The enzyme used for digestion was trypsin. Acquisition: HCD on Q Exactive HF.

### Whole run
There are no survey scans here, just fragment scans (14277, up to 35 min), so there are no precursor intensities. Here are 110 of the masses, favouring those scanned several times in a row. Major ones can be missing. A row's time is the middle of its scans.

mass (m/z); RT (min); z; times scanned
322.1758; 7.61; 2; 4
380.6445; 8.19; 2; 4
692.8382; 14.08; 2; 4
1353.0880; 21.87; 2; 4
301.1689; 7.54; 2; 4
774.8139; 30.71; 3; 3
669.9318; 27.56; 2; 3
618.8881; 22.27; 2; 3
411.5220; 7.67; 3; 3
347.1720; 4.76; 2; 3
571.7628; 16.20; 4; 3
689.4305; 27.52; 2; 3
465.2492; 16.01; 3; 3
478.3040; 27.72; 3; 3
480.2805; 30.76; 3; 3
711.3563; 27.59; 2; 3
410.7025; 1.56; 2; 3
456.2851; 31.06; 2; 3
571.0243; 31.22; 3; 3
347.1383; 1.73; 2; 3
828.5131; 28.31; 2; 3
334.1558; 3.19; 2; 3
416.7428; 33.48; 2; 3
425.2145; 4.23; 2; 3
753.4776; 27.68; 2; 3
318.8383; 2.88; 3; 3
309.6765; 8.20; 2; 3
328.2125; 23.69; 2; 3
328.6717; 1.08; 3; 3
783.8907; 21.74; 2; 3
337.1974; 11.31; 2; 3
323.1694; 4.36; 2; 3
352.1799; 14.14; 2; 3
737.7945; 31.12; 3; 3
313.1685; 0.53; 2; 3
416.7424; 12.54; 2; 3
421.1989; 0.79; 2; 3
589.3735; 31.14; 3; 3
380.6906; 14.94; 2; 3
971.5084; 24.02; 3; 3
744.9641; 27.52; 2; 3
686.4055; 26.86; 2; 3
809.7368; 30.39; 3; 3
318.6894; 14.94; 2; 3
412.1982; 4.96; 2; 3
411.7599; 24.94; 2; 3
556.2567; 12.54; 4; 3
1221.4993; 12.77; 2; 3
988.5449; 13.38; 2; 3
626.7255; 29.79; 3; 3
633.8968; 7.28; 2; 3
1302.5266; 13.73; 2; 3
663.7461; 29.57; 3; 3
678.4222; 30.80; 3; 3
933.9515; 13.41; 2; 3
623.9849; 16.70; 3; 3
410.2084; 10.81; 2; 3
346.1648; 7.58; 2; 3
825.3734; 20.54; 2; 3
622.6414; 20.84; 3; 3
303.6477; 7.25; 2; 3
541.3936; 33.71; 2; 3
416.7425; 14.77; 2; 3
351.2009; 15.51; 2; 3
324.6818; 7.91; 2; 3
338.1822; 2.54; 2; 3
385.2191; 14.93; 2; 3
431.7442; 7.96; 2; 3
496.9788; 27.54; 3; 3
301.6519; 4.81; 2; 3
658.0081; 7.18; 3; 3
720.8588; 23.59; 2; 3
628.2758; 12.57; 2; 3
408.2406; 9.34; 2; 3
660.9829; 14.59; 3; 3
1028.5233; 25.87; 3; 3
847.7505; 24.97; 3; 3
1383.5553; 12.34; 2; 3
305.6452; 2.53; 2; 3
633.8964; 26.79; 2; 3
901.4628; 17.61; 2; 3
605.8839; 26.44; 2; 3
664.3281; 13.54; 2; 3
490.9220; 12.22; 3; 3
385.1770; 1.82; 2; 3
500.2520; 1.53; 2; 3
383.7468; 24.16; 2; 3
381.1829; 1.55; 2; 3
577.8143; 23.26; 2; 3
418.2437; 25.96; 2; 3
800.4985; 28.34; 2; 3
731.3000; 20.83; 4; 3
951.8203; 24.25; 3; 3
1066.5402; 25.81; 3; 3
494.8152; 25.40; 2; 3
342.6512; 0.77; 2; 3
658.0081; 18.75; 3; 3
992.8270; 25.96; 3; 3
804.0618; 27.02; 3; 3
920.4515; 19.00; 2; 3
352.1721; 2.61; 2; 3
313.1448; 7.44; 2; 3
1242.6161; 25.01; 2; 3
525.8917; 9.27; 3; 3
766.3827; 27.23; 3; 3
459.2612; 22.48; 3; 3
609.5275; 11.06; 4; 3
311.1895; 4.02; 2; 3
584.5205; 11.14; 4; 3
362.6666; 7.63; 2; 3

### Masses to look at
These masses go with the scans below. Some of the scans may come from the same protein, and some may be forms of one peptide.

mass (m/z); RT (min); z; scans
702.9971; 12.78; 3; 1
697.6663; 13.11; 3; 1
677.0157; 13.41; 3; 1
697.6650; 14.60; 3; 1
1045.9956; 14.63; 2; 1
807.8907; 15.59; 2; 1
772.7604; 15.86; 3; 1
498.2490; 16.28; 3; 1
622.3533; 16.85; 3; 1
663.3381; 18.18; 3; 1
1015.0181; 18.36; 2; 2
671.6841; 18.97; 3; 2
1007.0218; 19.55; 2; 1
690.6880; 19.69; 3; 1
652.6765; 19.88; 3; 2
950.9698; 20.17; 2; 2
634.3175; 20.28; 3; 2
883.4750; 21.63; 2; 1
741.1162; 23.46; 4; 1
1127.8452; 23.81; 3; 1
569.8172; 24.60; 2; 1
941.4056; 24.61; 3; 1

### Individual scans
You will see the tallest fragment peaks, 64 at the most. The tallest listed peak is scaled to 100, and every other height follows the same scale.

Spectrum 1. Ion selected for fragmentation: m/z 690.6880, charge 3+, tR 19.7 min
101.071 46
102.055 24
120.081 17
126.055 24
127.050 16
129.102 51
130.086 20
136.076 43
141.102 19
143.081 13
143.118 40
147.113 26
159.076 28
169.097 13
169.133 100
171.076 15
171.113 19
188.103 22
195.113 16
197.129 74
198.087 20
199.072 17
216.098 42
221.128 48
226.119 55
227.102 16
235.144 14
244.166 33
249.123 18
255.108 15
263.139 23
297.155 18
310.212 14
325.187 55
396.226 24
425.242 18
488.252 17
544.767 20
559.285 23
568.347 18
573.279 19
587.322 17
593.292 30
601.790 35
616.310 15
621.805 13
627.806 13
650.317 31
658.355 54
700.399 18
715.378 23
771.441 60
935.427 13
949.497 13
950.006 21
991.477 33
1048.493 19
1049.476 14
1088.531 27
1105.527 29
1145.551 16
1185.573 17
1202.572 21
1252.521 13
Best candidate: APQVYVLPPPEEEMTK(glut)K
Confidence: medium
What each peak is:
| m/z | ion |
|---|---|
| 147.113 | y1 |
| 1105.527 | y8 |
| 1202.572 | y9 |
| 601.790 | y9 2+ |
| 650.317 | y10 2+ |
| 169.097 | b2 |
| 297.155 | b3 |
| 396.226 | b4 |
| 559.285 | b5 |
| 658.355 | b6 |
| 771.441 | b7 |
| 129.102 | y1-H2O |
| 130.086 | y1-NH3 |
| 991.477 | y16-NH3 2+ |
| 141.102 | a2 |
| 310.212 | internal VLP |
| 325.187 | internal PQV |
| 488.252 | internal PQVY |
| 587.322 | internal PQVYV |
| 700.399 | internal PQVYVL |
| 101.071 | Q immonium |
| 102.055 | E immonium |
| 136.076 | Y immonium |

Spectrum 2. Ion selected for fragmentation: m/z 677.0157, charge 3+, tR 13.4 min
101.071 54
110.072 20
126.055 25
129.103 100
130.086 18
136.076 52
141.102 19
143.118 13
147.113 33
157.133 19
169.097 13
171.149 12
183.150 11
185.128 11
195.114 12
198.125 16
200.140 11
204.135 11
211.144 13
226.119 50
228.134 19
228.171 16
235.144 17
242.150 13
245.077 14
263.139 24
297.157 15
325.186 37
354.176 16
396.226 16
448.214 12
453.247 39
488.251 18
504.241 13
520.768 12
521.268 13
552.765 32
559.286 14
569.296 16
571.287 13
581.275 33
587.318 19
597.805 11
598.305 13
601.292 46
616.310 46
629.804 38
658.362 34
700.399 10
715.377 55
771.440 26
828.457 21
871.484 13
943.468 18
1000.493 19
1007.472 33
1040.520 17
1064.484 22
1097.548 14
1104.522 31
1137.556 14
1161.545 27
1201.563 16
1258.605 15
Best candidate: (cam)-APQVYVLPPPEEEM(ox)TKK
Confidence: medium
What each peak is:
| m/z | ion |
|---|---|
| 147.113 | y1 |
| 1007.472 | y8 |
| 504.241 | y8 2+ |
| 1104.522 | y9 |
| 552.765 | y9 2+ |
| 1201.563 | y10 |
| 601.292 | y10 2+ |
| 226.119 | b2 |
| 354.176 | b3 |
| 453.247 | b4 |
| 616.310 | b5 |
| 715.377 | b6 |
| 828.457 | b7 |
| 129.103 | y1-H2O |
| 130.086 | y1-NH3 |
| 943.468 | y8-CH4SO |
| 1040.520 | y9-CH4SO |
| 520.768 | y9-CH4SO 2+ |
| 569.296 | y10-CH4SO 2+ |
| 598.305 | b5-H2O |
| 101.071 | a1 |
| 198.125 | a2 |
| 325.186 | internal PQV |
| 488.251 | internal PQVY |
| 587.318 | internal PQVYV |
| 700.399 | internal PQVYVL |
| 136.076 | Y immonium |
| 521.268 | y9-CH4SO 2+ 13C |

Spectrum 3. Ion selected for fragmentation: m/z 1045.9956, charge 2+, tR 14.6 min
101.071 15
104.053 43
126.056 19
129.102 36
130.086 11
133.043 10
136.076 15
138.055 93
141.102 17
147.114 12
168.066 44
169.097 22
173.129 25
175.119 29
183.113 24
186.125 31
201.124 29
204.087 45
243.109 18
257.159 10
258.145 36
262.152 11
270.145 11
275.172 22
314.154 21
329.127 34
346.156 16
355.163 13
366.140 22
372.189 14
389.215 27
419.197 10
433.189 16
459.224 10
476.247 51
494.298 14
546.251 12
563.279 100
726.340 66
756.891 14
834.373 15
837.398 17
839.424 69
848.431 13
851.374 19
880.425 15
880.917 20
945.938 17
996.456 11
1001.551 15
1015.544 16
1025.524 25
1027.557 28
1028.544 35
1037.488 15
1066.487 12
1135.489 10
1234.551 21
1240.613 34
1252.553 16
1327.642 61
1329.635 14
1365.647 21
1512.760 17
Best candidate: VTMSC(cam)K(cam)SSQSVLYSSNQK
Confidence: fairly high
What each peak is:
| m/z | ion |
|---|---|
| 147.114 | y1 |
| 275.172 | y2 |
| 389.215 | y3 |
| 476.247 | y4 |
| 563.279 | y5 |
| 726.340 | y6 |
| 839.424 | y7 |
| 1025.524 | y9 |
| 1240.613 | y11 |
| 1327.642 | y12 |
| 1512.760 | y13 |
| 756.891 | y13 2+ |
| 880.425 | y15 2+ |
| 945.938 | y16 2+ |
| 996.456 | y17 2+ |
| 201.124 | b2 |
| 419.197 | b4 |
| 851.374 | b7 |
| 1252.553 | b11 |
| 1365.647 | b12 |
| 129.102 | y1-H2O |
| 130.086 | y1-NH3 |
| 257.159 | y2-H2O |
| 258.145 | y2-NH3 |
| 372.189 | y3-NH3 |
| 459.224 | y4-NH3 |
| 546.251 | y5-NH3 |
| 183.113 | b2-H2O |
| 314.154 | b3-H2O |
| 1135.489 | b10-H2O |
| 1234.551 | b11-H2O |
| 173.129 | a2 |
| 1037.488 | parent-NH3 2+ |
| 243.109 | internal NQ |
| 346.156 | internal C(cam)K(cam) |
| 433.189 | internal SC(cam)K(cam) |
| 101.071 | Q immonium |
| 104.053 | M immonium |
| 133.043 | C(cam) immonium |
| 136.076 | Y immonium |

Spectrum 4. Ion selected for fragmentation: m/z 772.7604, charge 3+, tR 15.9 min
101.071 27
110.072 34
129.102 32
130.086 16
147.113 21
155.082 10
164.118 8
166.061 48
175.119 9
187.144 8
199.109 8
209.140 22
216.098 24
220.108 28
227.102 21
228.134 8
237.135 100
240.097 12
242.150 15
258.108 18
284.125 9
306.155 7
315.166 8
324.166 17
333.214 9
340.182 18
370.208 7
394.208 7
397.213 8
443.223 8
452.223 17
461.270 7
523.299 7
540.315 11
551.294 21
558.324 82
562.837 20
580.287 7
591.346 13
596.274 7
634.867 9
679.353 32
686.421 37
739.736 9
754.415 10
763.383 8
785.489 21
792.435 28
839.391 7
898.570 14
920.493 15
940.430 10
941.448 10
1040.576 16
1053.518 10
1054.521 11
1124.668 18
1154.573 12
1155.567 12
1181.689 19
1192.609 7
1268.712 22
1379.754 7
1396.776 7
Best candidate: VHSQVQLQQSGPELVKPGASVK
Confidence: high
What each peak is:
| m/z | ion |
|---|---|
| 147.113 | y1 |
| 333.214 | y3 |
| 461.270 | y5 |
| 558.324 | y6 |
| 686.421 | y7 |
| 785.489 | y8 |
| 898.570 | y9 |
| 1124.668 | y11 |
| 562.837 | y11 2+ |
| 1181.689 | y12 |
| 591.346 | y12 2+ |
| 1268.712 | y13 |
| 634.867 | y13 2+ |
| 1396.776 | y14 |
| 1040.576 | y20 2+ |
| 739.736 | y21 3+ |
| 237.135 | b2 |
| 324.166 | b3 |
| 452.223 | b4 |
| 551.294 | b5 |
| 679.353 | b6 |
| 340.182 | b6 2+ |
| 792.435 | b7 |
| 920.493 | b8 |
| 1192.609 | b11 |
| 129.102 | y1-H2O |
| 130.086 | y1-NH3 |
| 540.315 | y6-H2O |
| 1379.754 | y14-NH3 |
| 754.415 | y15-NH3 2+ |
| 306.155 | b3-H2O |
| 209.140 | a2 |
| 523.299 | a5 |
| 155.082 | internal GP |
| 199.109 | internal PE-CO |
| 216.098 | internal SQ |
| 227.102 | internal PE |
| 228.134 | internal QV |
| 242.150 | internal QL |
| 284.125 | internal GPE |
| 315.166 | internal SQV |
| 370.208 | internal QLQ |
| 443.223 | internal SQVQ |
| 101.071 | Q immonium |
| 110.072 | H immonium |

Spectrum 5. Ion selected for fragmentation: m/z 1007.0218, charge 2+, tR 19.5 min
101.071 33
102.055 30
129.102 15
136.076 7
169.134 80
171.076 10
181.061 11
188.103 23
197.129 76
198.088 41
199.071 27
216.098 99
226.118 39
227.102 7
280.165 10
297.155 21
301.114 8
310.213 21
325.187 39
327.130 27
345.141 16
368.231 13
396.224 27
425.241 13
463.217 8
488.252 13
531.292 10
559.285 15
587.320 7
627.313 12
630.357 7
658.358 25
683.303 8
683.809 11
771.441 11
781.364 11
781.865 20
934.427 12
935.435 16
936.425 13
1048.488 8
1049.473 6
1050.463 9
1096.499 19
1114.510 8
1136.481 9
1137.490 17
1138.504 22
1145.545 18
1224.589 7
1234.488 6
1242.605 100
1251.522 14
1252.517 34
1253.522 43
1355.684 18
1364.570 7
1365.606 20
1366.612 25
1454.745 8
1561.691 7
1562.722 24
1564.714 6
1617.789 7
Best candidate: APQVYVLPPPEEEM(cam)TKK
Confidence: very low
Alternative assignments: APQVYVLPPPEEE(cam)MTKK (very low); APQVYVLPPPEE(cam)EMTKK (very low); APQVYVLPPPE(cam)EEMTKK (very low)
What each peak is (top candidate):
| m/z | ion |
|---|---|
| 1048.488 | y8 |
| 1145.545 | y9 |
| 1242.605 | y10 |
| 1355.684 | y11 |
| 1454.745 | y12 |
| 1617.789 | y13 |
| 297.155 | b3 |
| 396.224 | b4 |
| 559.285 | b5 |
| 658.358 | b6 |
| 771.441 | b7 |
| 129.102 | y1-H2O |
| 934.427 | y7-NH3 |
| 1224.589 | y10-H2O |
| 368.231 | a4 |
| 531.292 | a5 |
| 630.357 | a6 |
| 310.213 | internal VLP |
| 325.187 | internal PQV |
| 488.252 | internal PQVY |
| 587.320 | internal PQVYV |
| 101.071 | Q immonium |
| 102.055 | E immonium |
| 136.076 | Y immonium |

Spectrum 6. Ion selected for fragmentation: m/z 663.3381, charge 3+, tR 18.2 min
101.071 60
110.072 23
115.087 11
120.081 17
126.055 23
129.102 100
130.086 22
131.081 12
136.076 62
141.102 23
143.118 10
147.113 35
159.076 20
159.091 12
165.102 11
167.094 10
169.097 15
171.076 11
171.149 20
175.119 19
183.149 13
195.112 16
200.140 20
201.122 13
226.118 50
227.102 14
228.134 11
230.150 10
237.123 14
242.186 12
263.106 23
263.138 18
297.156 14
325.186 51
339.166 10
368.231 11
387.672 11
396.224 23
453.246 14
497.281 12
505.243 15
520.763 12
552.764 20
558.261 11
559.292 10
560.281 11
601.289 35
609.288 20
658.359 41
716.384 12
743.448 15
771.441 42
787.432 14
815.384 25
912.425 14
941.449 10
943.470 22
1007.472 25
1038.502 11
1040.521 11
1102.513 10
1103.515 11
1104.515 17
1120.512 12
Best candidate: APQVYVLPPPEEEM(diox)TKK
Confidence: medium
What each peak is:
| m/z | ion |
|---|---|
| 147.113 | y1 |
| 1120.512 | y9 |
| 609.288 | y10 2+ |
| 169.097 | b2 |
| 297.156 | b3 |
| 396.224 | b4 |
| 559.292 | b5 |
| 658.359 | b6 |
| 771.441 | b7 |
| 129.102 | y1-H2O |
| 130.086 | y1-NH3 |
| 1102.513 | y9-H2O |
| 141.102 | a2 |
| 368.231 | a4 |
| 743.448 | a7 |
| 325.186 | internal PQV |
| 101.071 | Q immonium |
| 136.076 | Y immonium |
| 1103.515 | y9-H2O 13C |

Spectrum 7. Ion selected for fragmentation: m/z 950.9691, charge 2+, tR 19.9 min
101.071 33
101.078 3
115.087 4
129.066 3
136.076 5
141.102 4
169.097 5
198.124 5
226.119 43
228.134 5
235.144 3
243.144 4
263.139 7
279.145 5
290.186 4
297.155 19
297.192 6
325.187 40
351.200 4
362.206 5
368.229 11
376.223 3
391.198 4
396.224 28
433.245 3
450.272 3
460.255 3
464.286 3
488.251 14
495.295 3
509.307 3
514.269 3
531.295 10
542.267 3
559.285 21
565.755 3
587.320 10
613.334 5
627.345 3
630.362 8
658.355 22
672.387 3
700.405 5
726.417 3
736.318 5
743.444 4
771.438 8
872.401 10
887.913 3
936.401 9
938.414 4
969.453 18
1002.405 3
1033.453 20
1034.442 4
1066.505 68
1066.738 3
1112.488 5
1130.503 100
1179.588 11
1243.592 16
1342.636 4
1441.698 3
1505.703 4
Best candidate: APQVYVLPPPEEE(cam)M(ox)TK
Confidence: very low
Alternative assignments: APQVYVLPPPEE(cam)EM(ox)TK (very low); APQVYVLPPPE(cam)EEM(ox)TK (very low)
What each peak is (top candidate):
| m/z | ion |
|---|---|
| 936.401 | y7 |
| 1033.453 | y8 |
| 1130.503 | y9 |
| 565.755 | y9 2+ |
| 1243.592 | y10 |
| 1505.703 | y12 |
| 169.097 | b2 |
| 297.155 | b3 |
| 396.224 | b4 |
| 559.285 | b5 |
| 658.355 | b6 |
| 771.438 | b7 |
| 872.401 | y7-CH4SO |
| 969.453 | y8-CH4SO |
| 1066.505 | y9-CH4SO |
| 1112.488 | y9-H2O |
| 1179.588 | y10-CH4SO |
| 279.145 | b3-H2O |
| 141.102 | a2 |
| 368.229 | a4 |
| 531.295 | a5 |
| 630.362 | a6 |
| 743.444 | a7 |
| 198.124 | internal PQ-CO |
| 226.119 | internal PQ |
| 228.134 | internal QV |
| 235.144 | internal VY-CO |
| 263.139 | internal VY |
| 325.187 | internal PQV |
| 362.206 | internal VYV |
| 376.223 | internal YVL |
| 391.198 | internal QVY |
| 488.251 | internal PQVY |
| 587.320 | internal PQVYV |
| 700.405 | internal PQVYVL |
| 736.318 | internal PPPEEE(cam) |
| 101.071 | Q immonium |
| 136.076 | Y immonium |

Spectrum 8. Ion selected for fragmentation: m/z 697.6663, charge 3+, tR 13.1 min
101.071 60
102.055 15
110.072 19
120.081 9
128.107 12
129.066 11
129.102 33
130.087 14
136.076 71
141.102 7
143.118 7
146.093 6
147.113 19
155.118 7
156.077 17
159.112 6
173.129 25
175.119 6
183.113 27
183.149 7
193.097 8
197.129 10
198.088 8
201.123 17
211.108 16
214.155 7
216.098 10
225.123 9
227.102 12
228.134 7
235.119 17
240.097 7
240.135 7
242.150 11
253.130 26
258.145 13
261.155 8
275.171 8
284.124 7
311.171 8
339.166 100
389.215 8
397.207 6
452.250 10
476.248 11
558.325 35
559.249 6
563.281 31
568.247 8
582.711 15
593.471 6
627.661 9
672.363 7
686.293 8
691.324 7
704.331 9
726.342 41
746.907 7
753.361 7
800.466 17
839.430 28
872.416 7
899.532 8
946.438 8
Best candidate: no reliable match

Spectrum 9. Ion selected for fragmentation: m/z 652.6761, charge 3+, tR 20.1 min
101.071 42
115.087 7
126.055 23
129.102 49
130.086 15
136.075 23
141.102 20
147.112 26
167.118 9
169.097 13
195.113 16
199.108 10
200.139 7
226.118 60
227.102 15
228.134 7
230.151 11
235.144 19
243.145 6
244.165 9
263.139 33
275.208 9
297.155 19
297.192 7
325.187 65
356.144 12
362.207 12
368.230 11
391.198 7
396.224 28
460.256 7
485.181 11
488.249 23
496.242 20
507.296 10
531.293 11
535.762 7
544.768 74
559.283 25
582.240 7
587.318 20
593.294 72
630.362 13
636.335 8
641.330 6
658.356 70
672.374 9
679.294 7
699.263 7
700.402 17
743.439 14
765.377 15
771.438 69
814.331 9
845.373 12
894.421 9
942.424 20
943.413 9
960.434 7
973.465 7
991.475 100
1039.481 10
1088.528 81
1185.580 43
Best candidate: APQVYVLPPPEEEMTKK
Confidence: high
What each peak is:
| m/z | ion |
|---|---|
| 147.112 | y1 |
| 275.208 | y2 |
| 507.296 | y4 |
| 636.335 | y5 |
| 765.377 | y6 |
| 894.421 | y7 |
| 991.475 | y8 |
| 496.242 | y8 2+ |
| 1088.528 | y9 |
| 544.768 | y9 2+ |
| 1185.580 | y10 |
| 593.294 | y10 2+ |
| 169.097 | b2 |
| 297.155 | b3 |
| 396.224 | b4 |
| 559.283 | b5 |
| 658.356 | b6 |
| 771.438 | b7 |
| 129.102 | y1-H2O |
| 130.086 | y1-NH3 |
| 973.465 | y8-H2O |
| 535.762 | y9-H2O 2+ |
| 641.330 | b6-NH3 |
| 141.102 | a2 |
| 368.230 | a4 |
| 531.293 | a5 |
| 630.362 | a6 |
| 743.439 | a7 |
| 167.118 | internal PP-CO |
| 195.113 | internal PP |
| 199.108 | internal PE-CO |
| 200.139 | internal QV-CO |
| 226.118 | internal PQ |
| 227.102 | internal PE |
| 228.134 | internal QV |
| 230.151 | internal TK |
| 235.144 | internal VY-CO |
| 263.139 | internal VY |
| 325.187 | internal PQV |
| 356.144 | internal PEE |
| 362.207 | internal VYV |
| 391.198 | internal QVY |
| 488.249 | internal PQVY |
| 582.240 | internal PPEEE |
| 587.318 | internal PQVYV |
| 679.294 | internal PPPEEE |
| 700.402 | internal PQVYVL |
| 101.071 | Q immonium |
| 136.075 | Y immonium |

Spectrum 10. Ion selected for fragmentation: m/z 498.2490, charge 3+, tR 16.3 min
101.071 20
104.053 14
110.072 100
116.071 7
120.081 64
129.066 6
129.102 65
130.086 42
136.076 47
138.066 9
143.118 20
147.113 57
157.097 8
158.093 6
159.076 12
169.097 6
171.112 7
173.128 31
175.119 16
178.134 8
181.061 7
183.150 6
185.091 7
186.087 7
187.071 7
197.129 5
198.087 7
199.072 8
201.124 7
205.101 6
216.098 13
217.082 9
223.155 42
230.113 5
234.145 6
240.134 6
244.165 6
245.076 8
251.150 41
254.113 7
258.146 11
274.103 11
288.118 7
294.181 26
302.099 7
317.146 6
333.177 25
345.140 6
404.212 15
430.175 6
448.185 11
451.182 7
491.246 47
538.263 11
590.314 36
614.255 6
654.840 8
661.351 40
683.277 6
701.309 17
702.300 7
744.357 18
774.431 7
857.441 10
Best candidate: MTQSPSSLAVSAGEK
Confidence: high
What each peak is:
| m/z | ion |
|---|---|
| 147.113 | y1 |
| 333.177 | y3 |
| 404.212 | y4 |
| 491.246 | y5 |
| 590.314 | y6 |
| 661.351 | y7 |
| 774.431 | y8 |
| 448.185 | b4 |
| 129.102 | y1-H2O |
| 130.086 | y1-NH3 |
| 258.146 | y2-H2O |
| 430.175 | b4-H2O |
| 614.255 | b6-H2O |
| 205.101 | a2 |
| 198.087 | internal SAG-H2O |
| 216.098 | internal SAG |
| 317.146 | internal TQS |
| 345.140 | internal SAGE |
| 101.071 | Q immonium |
| 104.053 | M immonium |

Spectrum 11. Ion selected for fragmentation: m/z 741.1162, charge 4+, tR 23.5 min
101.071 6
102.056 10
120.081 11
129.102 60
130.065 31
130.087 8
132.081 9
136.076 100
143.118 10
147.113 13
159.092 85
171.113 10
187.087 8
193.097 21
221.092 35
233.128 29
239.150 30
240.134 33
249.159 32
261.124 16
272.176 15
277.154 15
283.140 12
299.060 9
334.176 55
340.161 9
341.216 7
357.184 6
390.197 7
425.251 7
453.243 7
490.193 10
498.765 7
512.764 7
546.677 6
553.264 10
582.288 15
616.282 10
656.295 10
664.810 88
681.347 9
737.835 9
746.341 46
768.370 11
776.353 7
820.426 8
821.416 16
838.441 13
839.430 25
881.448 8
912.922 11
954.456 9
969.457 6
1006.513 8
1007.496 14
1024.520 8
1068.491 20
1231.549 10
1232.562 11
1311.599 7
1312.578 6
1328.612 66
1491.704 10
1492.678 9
Best candidate: QRTGQGLEWIGEIYPRSGNTYYNEK as its M+2 isotope
Confidence: fairly high
What each peak is:
| m/z | ion |
|---|---|
| 147.113 | y1 |
| 390.197 | y3 |
| 553.264 | y4 |
| 1231.549 | y10 |
| 616.282 | y10 2+ |
| 1328.612 | y11 |
| 664.810 | y11 2+ |
| 1491.704 | y12 |
| 746.341 | y12 2+ |
| 129.102 | y1-H2O |
| 130.087 | y1-NH3 |
| 130.065 | y2-NH3 2+ |
| 187.087 | y3-NH3 2+ |
| 1311.599 | y11-NH3 |
| 656.295 | y11-NH3 2+ |
| 737.835 | y12-NH3 2+ |
| 1006.513 | b18-NH3 2+ |
| 101.071 | a1 |
| 143.118 | internal GL-CO |
| 171.113 | internal GL |
| 249.159 | internal IY-CO |
| 277.154 | internal IY |
| 102.056 | E immonium |
| 136.076 | Y immonium |
| 159.092 | W immonium |
| 1232.562 | y10 13C |

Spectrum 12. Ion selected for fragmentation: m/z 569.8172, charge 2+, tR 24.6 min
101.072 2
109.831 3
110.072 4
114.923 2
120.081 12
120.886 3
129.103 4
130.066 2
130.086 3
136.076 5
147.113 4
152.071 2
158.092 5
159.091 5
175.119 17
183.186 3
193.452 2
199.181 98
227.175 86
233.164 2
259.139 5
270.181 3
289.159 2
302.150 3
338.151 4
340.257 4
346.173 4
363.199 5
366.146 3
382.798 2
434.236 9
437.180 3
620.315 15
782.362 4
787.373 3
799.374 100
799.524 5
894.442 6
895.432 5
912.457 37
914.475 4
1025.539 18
Best candidate: no confident match

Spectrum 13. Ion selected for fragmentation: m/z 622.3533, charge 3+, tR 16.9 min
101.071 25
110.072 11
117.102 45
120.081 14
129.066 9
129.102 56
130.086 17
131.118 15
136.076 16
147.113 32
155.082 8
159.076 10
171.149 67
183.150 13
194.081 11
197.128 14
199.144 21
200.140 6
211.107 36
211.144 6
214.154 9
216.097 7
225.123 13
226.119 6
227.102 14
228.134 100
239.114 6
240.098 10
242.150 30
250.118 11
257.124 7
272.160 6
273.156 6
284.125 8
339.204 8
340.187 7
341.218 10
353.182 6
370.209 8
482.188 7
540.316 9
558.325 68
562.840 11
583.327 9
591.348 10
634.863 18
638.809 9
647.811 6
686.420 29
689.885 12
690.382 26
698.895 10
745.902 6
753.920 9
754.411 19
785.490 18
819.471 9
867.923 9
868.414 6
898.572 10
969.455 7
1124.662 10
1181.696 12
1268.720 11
Relative to scan 4, the neutral mass is about 451.22 Da lighter. The peaks in common include that scan's y8, y9, y11, y11 2+, y12, y12 2+, y13 and y13 2+. Moved by the same mass: that scan's b6 to 228.134 (b2 here), b7 to 341.218 (b3 here).
Best candidate: VQLQQSGPELVKPGASVK
Confidence: high
What each peak is:
| m/z | ion |
|---|---|
| 147.113 | y1 |
| 558.325 | y6 |
| 686.420 | y7 |
| 785.490 | y8 |
| 898.572 | y9 |
| 1124.662 | y11 |
| 562.840 | y11 2+ |
| 1181.696 | y12 |
| 591.348 | y12 2+ |
| 1268.720 | y13 |
| 634.863 | y13 2+ |
| 698.895 | y14 2+ |
| 819.471 | y16 2+ |
| 228.134 | b2 |
| 341.218 | b3 |
| 129.102 | y1-H2O |
| 130.086 | y1-NH3 |
| 540.316 | y6-H2O |
| 689.885 | y14-H2O 2+ |
| 690.382 | y14-NH3 2+ |
| 753.920 | y15-H2O 2+ |
| 754.411 | y15-NH3 2+ |
| 211.107 | b2-NH3 |
| 200.140 | a2 |
| 129.066 | internal GA |
| 155.082 | internal GP |
| 159.076 | internal AS |
| 214.154 | internal QL-CO |
| 216.097 | internal QS |
| 226.119 | internal PGA |
| 227.102 | internal PE |
| 242.150 | internal QL |
| 257.124 | internal QQ |
| 284.125 | internal GPE |
| 340.187 | internal PEL |
| 370.209 | internal QLQ |
| 101.071 | Q immonium |

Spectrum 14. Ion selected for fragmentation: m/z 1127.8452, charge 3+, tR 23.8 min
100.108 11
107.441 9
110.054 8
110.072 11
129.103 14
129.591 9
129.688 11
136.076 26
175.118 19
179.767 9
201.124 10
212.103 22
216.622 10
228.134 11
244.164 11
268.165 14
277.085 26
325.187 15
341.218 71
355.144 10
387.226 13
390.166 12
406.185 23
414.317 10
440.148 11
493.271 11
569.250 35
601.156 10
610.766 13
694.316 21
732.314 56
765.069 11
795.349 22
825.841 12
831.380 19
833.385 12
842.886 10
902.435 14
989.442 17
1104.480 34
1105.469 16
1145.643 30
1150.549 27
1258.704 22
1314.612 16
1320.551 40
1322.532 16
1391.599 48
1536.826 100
Best candidate: ATLTSDKSSSTAYMDLSSLTSEDSAVYYC(cam)AR as its M+1 isotope
Confidence: fairly high
Alternative assignments: ATLTVDTSSSSAYM(ox)QLSSLTSEDSAVYYC(cam)AR as its M+1 isotope (very low)
What each peak is (top candidate):
| m/z | ion |
|---|---|
| 175.118 | y1 |
| 406.185 | y3 |
| 569.250 | y4 |
| 732.314 | y5 |
| 831.380 | y6 |
| 989.442 | y8 |
| 1104.480 | y9 |
| 1320.551 | y11 |
| 387.226 | b4 |
| 1150.549 | b12 |
| 268.165 | b3-H2O |
| 136.076 | Y immonium |

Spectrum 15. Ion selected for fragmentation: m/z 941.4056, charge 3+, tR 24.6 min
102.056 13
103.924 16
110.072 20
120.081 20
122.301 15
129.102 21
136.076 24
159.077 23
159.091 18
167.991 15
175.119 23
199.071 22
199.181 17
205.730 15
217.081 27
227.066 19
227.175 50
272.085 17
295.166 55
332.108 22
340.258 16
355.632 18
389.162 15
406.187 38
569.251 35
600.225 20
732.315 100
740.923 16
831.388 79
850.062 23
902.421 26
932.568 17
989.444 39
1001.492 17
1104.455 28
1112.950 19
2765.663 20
Best candidate: TSSSTAYM(ox)ELNSLTSEDSAVYYC(cam)AR
Confidence: fairly high
What each peak is:
| m/z | ion |
|---|---|
| 175.119 | y1 |
| 406.187 | y3 |
| 569.251 | y4 |
| 732.315 | y5 |
| 831.388 | y6 |
| 902.421 | y7 |
| 989.444 | y8 |
| 389.162 | y3-NH3 |
| 332.108 | internal SED |
| 102.056 | E immonium |
| 136.076 | Y immonium |

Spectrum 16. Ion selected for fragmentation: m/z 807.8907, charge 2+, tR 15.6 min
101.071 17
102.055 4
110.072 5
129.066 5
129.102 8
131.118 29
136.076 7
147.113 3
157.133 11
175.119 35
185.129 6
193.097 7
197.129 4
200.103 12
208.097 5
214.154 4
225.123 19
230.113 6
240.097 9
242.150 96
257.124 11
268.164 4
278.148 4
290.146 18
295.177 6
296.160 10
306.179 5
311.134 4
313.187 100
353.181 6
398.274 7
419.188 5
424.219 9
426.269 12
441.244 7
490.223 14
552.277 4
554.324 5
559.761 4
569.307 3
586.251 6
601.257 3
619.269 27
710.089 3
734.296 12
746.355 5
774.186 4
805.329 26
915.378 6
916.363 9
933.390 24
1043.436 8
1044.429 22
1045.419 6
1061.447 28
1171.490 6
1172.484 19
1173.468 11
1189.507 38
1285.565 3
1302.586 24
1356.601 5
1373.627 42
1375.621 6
Best candidate: none found

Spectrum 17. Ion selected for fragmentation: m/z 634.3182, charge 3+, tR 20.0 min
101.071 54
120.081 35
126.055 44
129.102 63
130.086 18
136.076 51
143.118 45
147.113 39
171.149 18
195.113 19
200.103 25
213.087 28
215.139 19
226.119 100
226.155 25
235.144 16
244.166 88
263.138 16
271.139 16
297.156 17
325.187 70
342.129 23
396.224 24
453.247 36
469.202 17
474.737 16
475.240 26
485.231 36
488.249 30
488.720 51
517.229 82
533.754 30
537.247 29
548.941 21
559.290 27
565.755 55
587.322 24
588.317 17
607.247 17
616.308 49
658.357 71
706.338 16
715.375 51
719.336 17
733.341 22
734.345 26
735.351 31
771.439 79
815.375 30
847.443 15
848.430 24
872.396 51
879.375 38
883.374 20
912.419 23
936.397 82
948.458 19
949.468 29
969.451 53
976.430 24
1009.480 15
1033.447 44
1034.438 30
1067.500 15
Best candidate: APQVYVLPPPE(cam)EEM(ox)TK
Confidence: very low
Alternative assignments: APQVYVLPPPEE(cam)EM(ox)TK (very low); APQVYVLPPPEEE(cam)M(ox)TK (very low)
What each peak is (top candidate):
| m/z | ion |
|---|---|
| 147.113 | y1 |
| 936.397 | y7 |
| 1033.447 | y8 |
| 517.229 | y8 2+ |
| 565.755 | y9 2+ |
| 297.156 | b3 |
| 396.224 | b4 |
| 559.290 | b5 |
| 658.357 | b6 |
| 771.439 | b7 |
| 129.102 | y1-H2O |
| 130.086 | y1-NH3 |
| 872.396 | y7-CH4SO |
| 969.451 | y8-CH4SO |
| 485.231 | y8-CH4SO 2+ |
| 533.754 | y9-CH4SO 2+ |
| 325.187 | internal PQV |
| 488.249 | internal PQVY |
| 587.322 | internal PQVYV |
| 101.071 | Q immonium |
| 136.076 | Y immonium |

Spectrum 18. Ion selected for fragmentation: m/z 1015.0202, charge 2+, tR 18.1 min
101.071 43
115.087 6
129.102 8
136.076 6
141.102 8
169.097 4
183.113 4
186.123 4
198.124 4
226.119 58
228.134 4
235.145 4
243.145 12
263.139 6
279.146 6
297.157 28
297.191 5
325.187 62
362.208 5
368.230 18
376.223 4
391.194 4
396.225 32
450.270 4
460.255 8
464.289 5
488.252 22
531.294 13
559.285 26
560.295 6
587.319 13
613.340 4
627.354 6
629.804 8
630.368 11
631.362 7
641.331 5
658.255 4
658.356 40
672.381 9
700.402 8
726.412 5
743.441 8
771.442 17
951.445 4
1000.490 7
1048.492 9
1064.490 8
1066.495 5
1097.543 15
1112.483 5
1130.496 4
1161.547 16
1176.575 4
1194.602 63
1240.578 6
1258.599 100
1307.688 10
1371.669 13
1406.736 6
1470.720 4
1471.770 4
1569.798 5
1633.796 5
Best candidate: APQVYVLPPPE(cam)EEM(ox)TKK
Confidence: very low
Alternative assignments: APQVYVLPPPEEE(cam)M(ox)TKK (very low); APQVYVLPPPEE(cam)EM(ox)TKK (very low); APQVYVLPPPEEEM(ox)TK(cam)K (very low)
What each peak is (top candidate):
| m/z | ion |
|---|---|
| 1064.490 | y8 |
| 1161.547 | y9 |
| 1258.599 | y10 |
| 629.804 | y10 2+ |
| 1371.669 | y11 |
| 1633.796 | y13 |
| 169.097 | b2 |
| 297.157 | b3 |
| 396.225 | b4 |
| 559.285 | b5 |
| 658.356 | b6 |
| 771.442 | b7 |
| 129.102 | y1-H2O |
| 1000.490 | y8-CH4SO |
| 1097.543 | y9-CH4SO |
| 1194.602 | y10-CH4SO |
| 1240.578 | y10-H2O |
| 1307.688 | y11-CH4SO |
| 279.146 | b3-H2O |
| 641.331 | b6-NH3 |
| 141.102 | a2 |
| 368.230 | a4 |
| 531.294 | a5 |
| 743.441 | a7 |
| 325.187 | internal PQV |
| 362.208 | internal VYV |
| 376.223 | internal YVL |
| 488.252 | internal PQVY |
| 587.319 | internal PQVYV |
| 700.402 | internal PQVYVL |
| 101.071 | Q immonium |
| 136.076 | Y immonium |

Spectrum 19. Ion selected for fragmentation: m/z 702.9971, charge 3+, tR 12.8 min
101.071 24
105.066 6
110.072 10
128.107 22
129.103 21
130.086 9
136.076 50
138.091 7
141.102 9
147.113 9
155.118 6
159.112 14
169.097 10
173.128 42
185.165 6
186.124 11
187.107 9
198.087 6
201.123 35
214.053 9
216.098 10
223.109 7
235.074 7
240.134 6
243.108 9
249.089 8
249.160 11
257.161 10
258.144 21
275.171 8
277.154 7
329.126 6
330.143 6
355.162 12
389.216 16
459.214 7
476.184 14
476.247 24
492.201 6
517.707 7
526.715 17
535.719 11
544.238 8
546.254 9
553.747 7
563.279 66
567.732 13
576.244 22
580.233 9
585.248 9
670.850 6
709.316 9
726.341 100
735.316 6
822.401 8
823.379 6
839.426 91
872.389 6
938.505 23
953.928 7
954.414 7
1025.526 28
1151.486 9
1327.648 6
Against scan 3, the neutral mass is about 15.99 Da heavier. Recurring here: that scan's y2, y3, y4, y5, y6, y7, y9 and y12. Moved by the same mass, divided by the ion's charge: scan 3's y16 2+ to 953.928.
Best candidate: VTM(ox)SC(cam)K(cam)SSQSVLYSSNQK
Confidence: medium
Alternative assignments: (cam)-VTM(ox)SC(cam)KSSQSVLYSSNQK (very low)
What each peak is (top candidate):
| m/z | ion |
|---|---|
| 147.113 | y1 |
| 275.171 | y2 |
| 138.091 | y2 2+ |
| 389.216 | y3 |
| 476.247 | y4 |
| 563.279 | y5 |
| 726.341 | y6 |
| 839.426 | y7 |
| 938.505 | y8 |
| 1025.526 | y9 |
| 1327.648 | y12 |
| 953.928 | y16 2+ |
| 201.123 | b2 |
| 585.248 | b10 2+ |
| 129.103 | y1-H2O |
| 130.086 | y1-NH3 |
| 257.161 | y2-H2O |
| 258.144 | y2-NH3 |
| 459.214 | y4-NH3 |
| 546.254 | y5-NH3 |
| 709.316 | y6-NH3 |
| 355.162 | y6-NH3 2+ |
| 822.401 | y7-NH3 |
| 330.143 | b3-H2O |
| 1151.486 | b10-H2O |
| 576.244 | b10-H2O 2+ |
| 173.128 | a2 |
| 159.112 | internal SV-CO |
| 169.097 | internal SV-H2O |
| 187.107 | internal SV |
| 198.087 | internal SQ-H2O |
| 216.098 | internal SQ |
| 235.074 | internal M(ox)S |
| 243.108 | internal NQ |
| 249.089 | internal TM(ox) |
| 249.160 | internal LY-CO |
| 277.154 | internal LY |
| 101.071 | Q immonium |
| 136.076 | Y immonium |

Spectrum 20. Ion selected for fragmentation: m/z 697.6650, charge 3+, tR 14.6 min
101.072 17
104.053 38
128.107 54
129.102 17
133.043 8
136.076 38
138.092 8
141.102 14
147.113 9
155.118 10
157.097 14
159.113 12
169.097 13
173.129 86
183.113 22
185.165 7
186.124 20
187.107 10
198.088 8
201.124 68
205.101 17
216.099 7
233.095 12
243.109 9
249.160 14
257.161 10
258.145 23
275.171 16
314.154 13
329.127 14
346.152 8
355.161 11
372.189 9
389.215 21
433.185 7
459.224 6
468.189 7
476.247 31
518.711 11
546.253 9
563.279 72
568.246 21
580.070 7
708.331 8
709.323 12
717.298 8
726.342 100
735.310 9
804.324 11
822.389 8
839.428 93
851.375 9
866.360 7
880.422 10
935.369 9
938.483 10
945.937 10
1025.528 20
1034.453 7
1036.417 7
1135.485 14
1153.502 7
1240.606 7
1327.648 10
The same neutral mass as scan 3, at another charge and at about the same time. The peaks in common include that scan's y4, y5, y6, y7, y9, y12, y15 2+ and y16 2+.
Best candidate: VTMSC(cam)K(cam)SSQSVLYSSNQK
Confidence: medium
What each peak is:
| m/z | ion |
|---|---|
| 147.113 | y1 |
| 275.171 | y2 |
| 138.092 | y2 2+ |
| 389.215 | y3 |
| 476.247 | y4 |
| 563.279 | y5 |
| 726.342 | y6 |
| 839.428 | y7 |
| 1025.528 | y9 |
| 1327.648 | y12 |
| 880.422 | y15 2+ |
| 945.937 | y16 2+ |
| 201.124 | b2 |
| 851.375 | b7 |
| 1153.502 | b10 |
| 129.102 | y1-H2O |
| 257.161 | y2-H2O |
| 258.145 | y2-NH3 |
| 372.189 | y3-NH3 |
| 459.224 | y4-NH3 |
| 546.253 | y5-NH3 |
| 708.331 | y6-H2O |
| 709.323 | y6-NH3 |
| 355.161 | y6-NH3 2+ |
| 183.113 | b2-H2O |
| 314.154 | b3-H2O |
| 1135.485 | b10-H2O |
| 568.246 | b10-H2O 2+ |
| 173.129 | a2 |
| 159.113 | internal SV-CO |
| 169.097 | internal SV-H2O |
| 187.107 | internal SV |
| 198.088 | internal SQ-H2O |
| 205.101 | internal TM-CO |
| 216.099 | internal SQ |
| 233.095 | internal TM |
| 243.109 | internal NQ |
| 346.152 | internal C(cam)K(cam) |
| 433.185 | internal SC(cam)K(cam) |
| 101.072 | Q immonium |
| 104.053 | M immonium |
| 133.043 | C(cam) immonium |
| 136.076 | Y immonium |

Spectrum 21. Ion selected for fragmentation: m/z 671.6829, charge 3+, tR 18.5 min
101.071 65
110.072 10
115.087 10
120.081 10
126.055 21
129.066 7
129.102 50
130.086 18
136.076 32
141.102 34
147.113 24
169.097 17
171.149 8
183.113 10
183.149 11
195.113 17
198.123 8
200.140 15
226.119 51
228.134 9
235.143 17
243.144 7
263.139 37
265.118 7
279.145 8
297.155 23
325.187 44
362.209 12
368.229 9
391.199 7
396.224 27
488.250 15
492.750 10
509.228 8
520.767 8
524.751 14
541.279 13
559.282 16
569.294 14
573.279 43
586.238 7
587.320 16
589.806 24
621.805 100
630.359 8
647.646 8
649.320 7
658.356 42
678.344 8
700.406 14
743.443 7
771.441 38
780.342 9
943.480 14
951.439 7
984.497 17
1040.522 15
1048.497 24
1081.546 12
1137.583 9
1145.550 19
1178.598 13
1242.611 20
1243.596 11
Best candidate: APQVYVLPPPEEEM(cam)TKK
Confidence: very low
Alternative assignments: APQVYVLPPPEEE(cam)MTKK (very low); APQVYVLPPPEE(cam)EMTKK (very low); APQVYVLPPPE(cam)EEMTKK (very low)
What each peak is (top candidate):
| m/z | ion |
|---|---|
| 147.113 | y1 |
| 951.439 | y7 |
| 1048.497 | y8 |
| 524.751 | y8 2+ |
| 1145.550 | y9 |
| 573.279 | y9 2+ |
| 1242.611 | y10 |
| 621.805 | y10 2+ |
| 678.344 | y11 2+ |
| 169.097 | b2 |
| 297.155 | b3 |
| 396.224 | b4 |
| 559.282 | b5 |
| 658.356 | b6 |
| 771.441 | b7 |
| 129.102 | y1-H2O |
| 130.086 | y1-NH3 |
| 279.145 | b3-H2O |
| 541.279 | b5-H2O |
| 141.102 | a2 |
| 368.229 | a4 |
| 630.359 | a6 |
| 743.443 | a7 |
| 195.113 | internal PP |
| 198.123 | internal PQ-CO |
| 200.140 | internal QV-CO |
| 226.119 | internal PQ |
| 228.134 | internal QV |
| 235.143 | internal VY-CO |
| 263.139 | internal VY |
| 325.187 | internal PQV |
| 362.209 | internal VYV |
| 391.199 | internal QVY |
| 488.250 | internal PQVY |
| 587.320 | internal PQVYV |
| 700.406 | internal PQVYVL |
| 101.071 | Q immonium |
| 136.076 | Y immonium |

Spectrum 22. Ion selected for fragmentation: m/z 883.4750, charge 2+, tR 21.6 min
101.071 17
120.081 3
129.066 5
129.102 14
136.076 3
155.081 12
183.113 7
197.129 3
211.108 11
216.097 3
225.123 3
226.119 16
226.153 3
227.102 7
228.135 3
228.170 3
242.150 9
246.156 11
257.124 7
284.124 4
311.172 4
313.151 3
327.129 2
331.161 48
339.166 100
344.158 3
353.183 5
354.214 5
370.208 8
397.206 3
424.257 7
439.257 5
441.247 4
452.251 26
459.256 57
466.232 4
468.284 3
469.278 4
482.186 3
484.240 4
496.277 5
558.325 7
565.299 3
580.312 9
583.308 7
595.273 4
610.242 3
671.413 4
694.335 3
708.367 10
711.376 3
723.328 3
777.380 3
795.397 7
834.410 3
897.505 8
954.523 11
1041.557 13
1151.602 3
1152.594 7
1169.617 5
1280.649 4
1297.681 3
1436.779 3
Best candidate: QVQLQQSGPELVKPGAS
Confidence: high
What each peak is:
| m/z | ion |
|---|---|
| 331.161 | y4 |
| 459.256 | y5 |
| 558.325 | y6 |
| 671.413 | y7 |
| 897.505 | y9 |
| 954.523 | y10 |
| 1041.557 | y11 |
| 1169.617 | y12 |
| 1297.681 | y13 |
| 228.135 | b2 |
| 469.278 | b4 |
| 216.097 | y3-H2O |
| 313.151 | y4-H2O |
| 441.247 | y5-H2O |
| 1151.602 | y12-H2O |
| 1152.594 | y12-NH3 |
| 1280.649 | y13-NH3 |
| 211.108 | b2-NH3 |
| 339.166 | b3-NH3 |
| 452.251 | b4-NH3 |
| 580.312 | b5-NH3 |
| 708.367 | b6-NH3 |
| 795.397 | b7-NH3 |
| 101.071 | a1 |
| 129.066 | internal GA |
| 155.081 | internal GP |
| 226.119 | internal PGA |
| 227.102 | internal PE |
| 228.170 | internal VK |
| 242.150 | internal QL |
| 257.124 | internal QQ |
| 284.124 | internal GPE |
| 344.158 | internal QQS |
| 354.214 | internal KPGA |
| 370.208 | internal QLQ |
| 397.206 | internal GPEL |
| 439.257 | internal PELV |

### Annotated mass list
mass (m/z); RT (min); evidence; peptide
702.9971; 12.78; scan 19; VTM(ox)SC(cam)K(cam)SSQSVLYSSNQK (uncertain)
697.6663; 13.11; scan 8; unlabelled
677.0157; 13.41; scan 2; (cam)-APQVYVLPPPEEEM(ox)TKK (uncertain)
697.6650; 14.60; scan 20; VTMSC(cam)K(cam)SSQSVLYSSNQK (uncertain)
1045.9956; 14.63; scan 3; VTMSC(cam)K(cam)SSQSVLYSSNQK
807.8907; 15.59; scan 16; unlabelled
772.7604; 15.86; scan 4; VHSQVQLQQSGPELVKPGASVK
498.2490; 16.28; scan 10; MTQSPSSLAVSAGEK
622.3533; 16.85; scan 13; VQLQQSGPELVKPGASVK
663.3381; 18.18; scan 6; APQVYVLPPPEEEM(diox)TKK (uncertain)
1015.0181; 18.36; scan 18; APQVYVLPPPE(cam)EEM(ox)TKK (only a guess)
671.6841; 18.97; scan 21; APQVYVLPPPEEEM(cam)TKK (only a guess)
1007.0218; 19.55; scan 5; APQVYVLPPPEEEM(cam)TKK (only a guess)
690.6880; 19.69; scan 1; APQVYVLPPPEEEMTK(glut)K (uncertain)
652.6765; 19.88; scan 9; APQVYVLPPPEEEMTKK
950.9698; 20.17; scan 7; APQVYVLPPPEEE(cam)M(ox)TK (only a guess)
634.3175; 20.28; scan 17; APQVYVLPPPE(cam)EEM(ox)TK (only a guess)
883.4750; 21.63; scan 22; QVQLQQSGPELVKPGAS
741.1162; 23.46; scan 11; QRTGQGLEWIGEIYPRSGNTYYNEK as its M+2 isotope
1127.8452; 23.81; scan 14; ATLTSDKSSSTAYMDLSSLTSEDSAVYYC(cam)AR as its M+1 isotope
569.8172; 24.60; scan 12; unlabelled
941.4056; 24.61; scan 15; TSSSTAYM(ox)ELNSLTSEDSAVYYC(cam)AR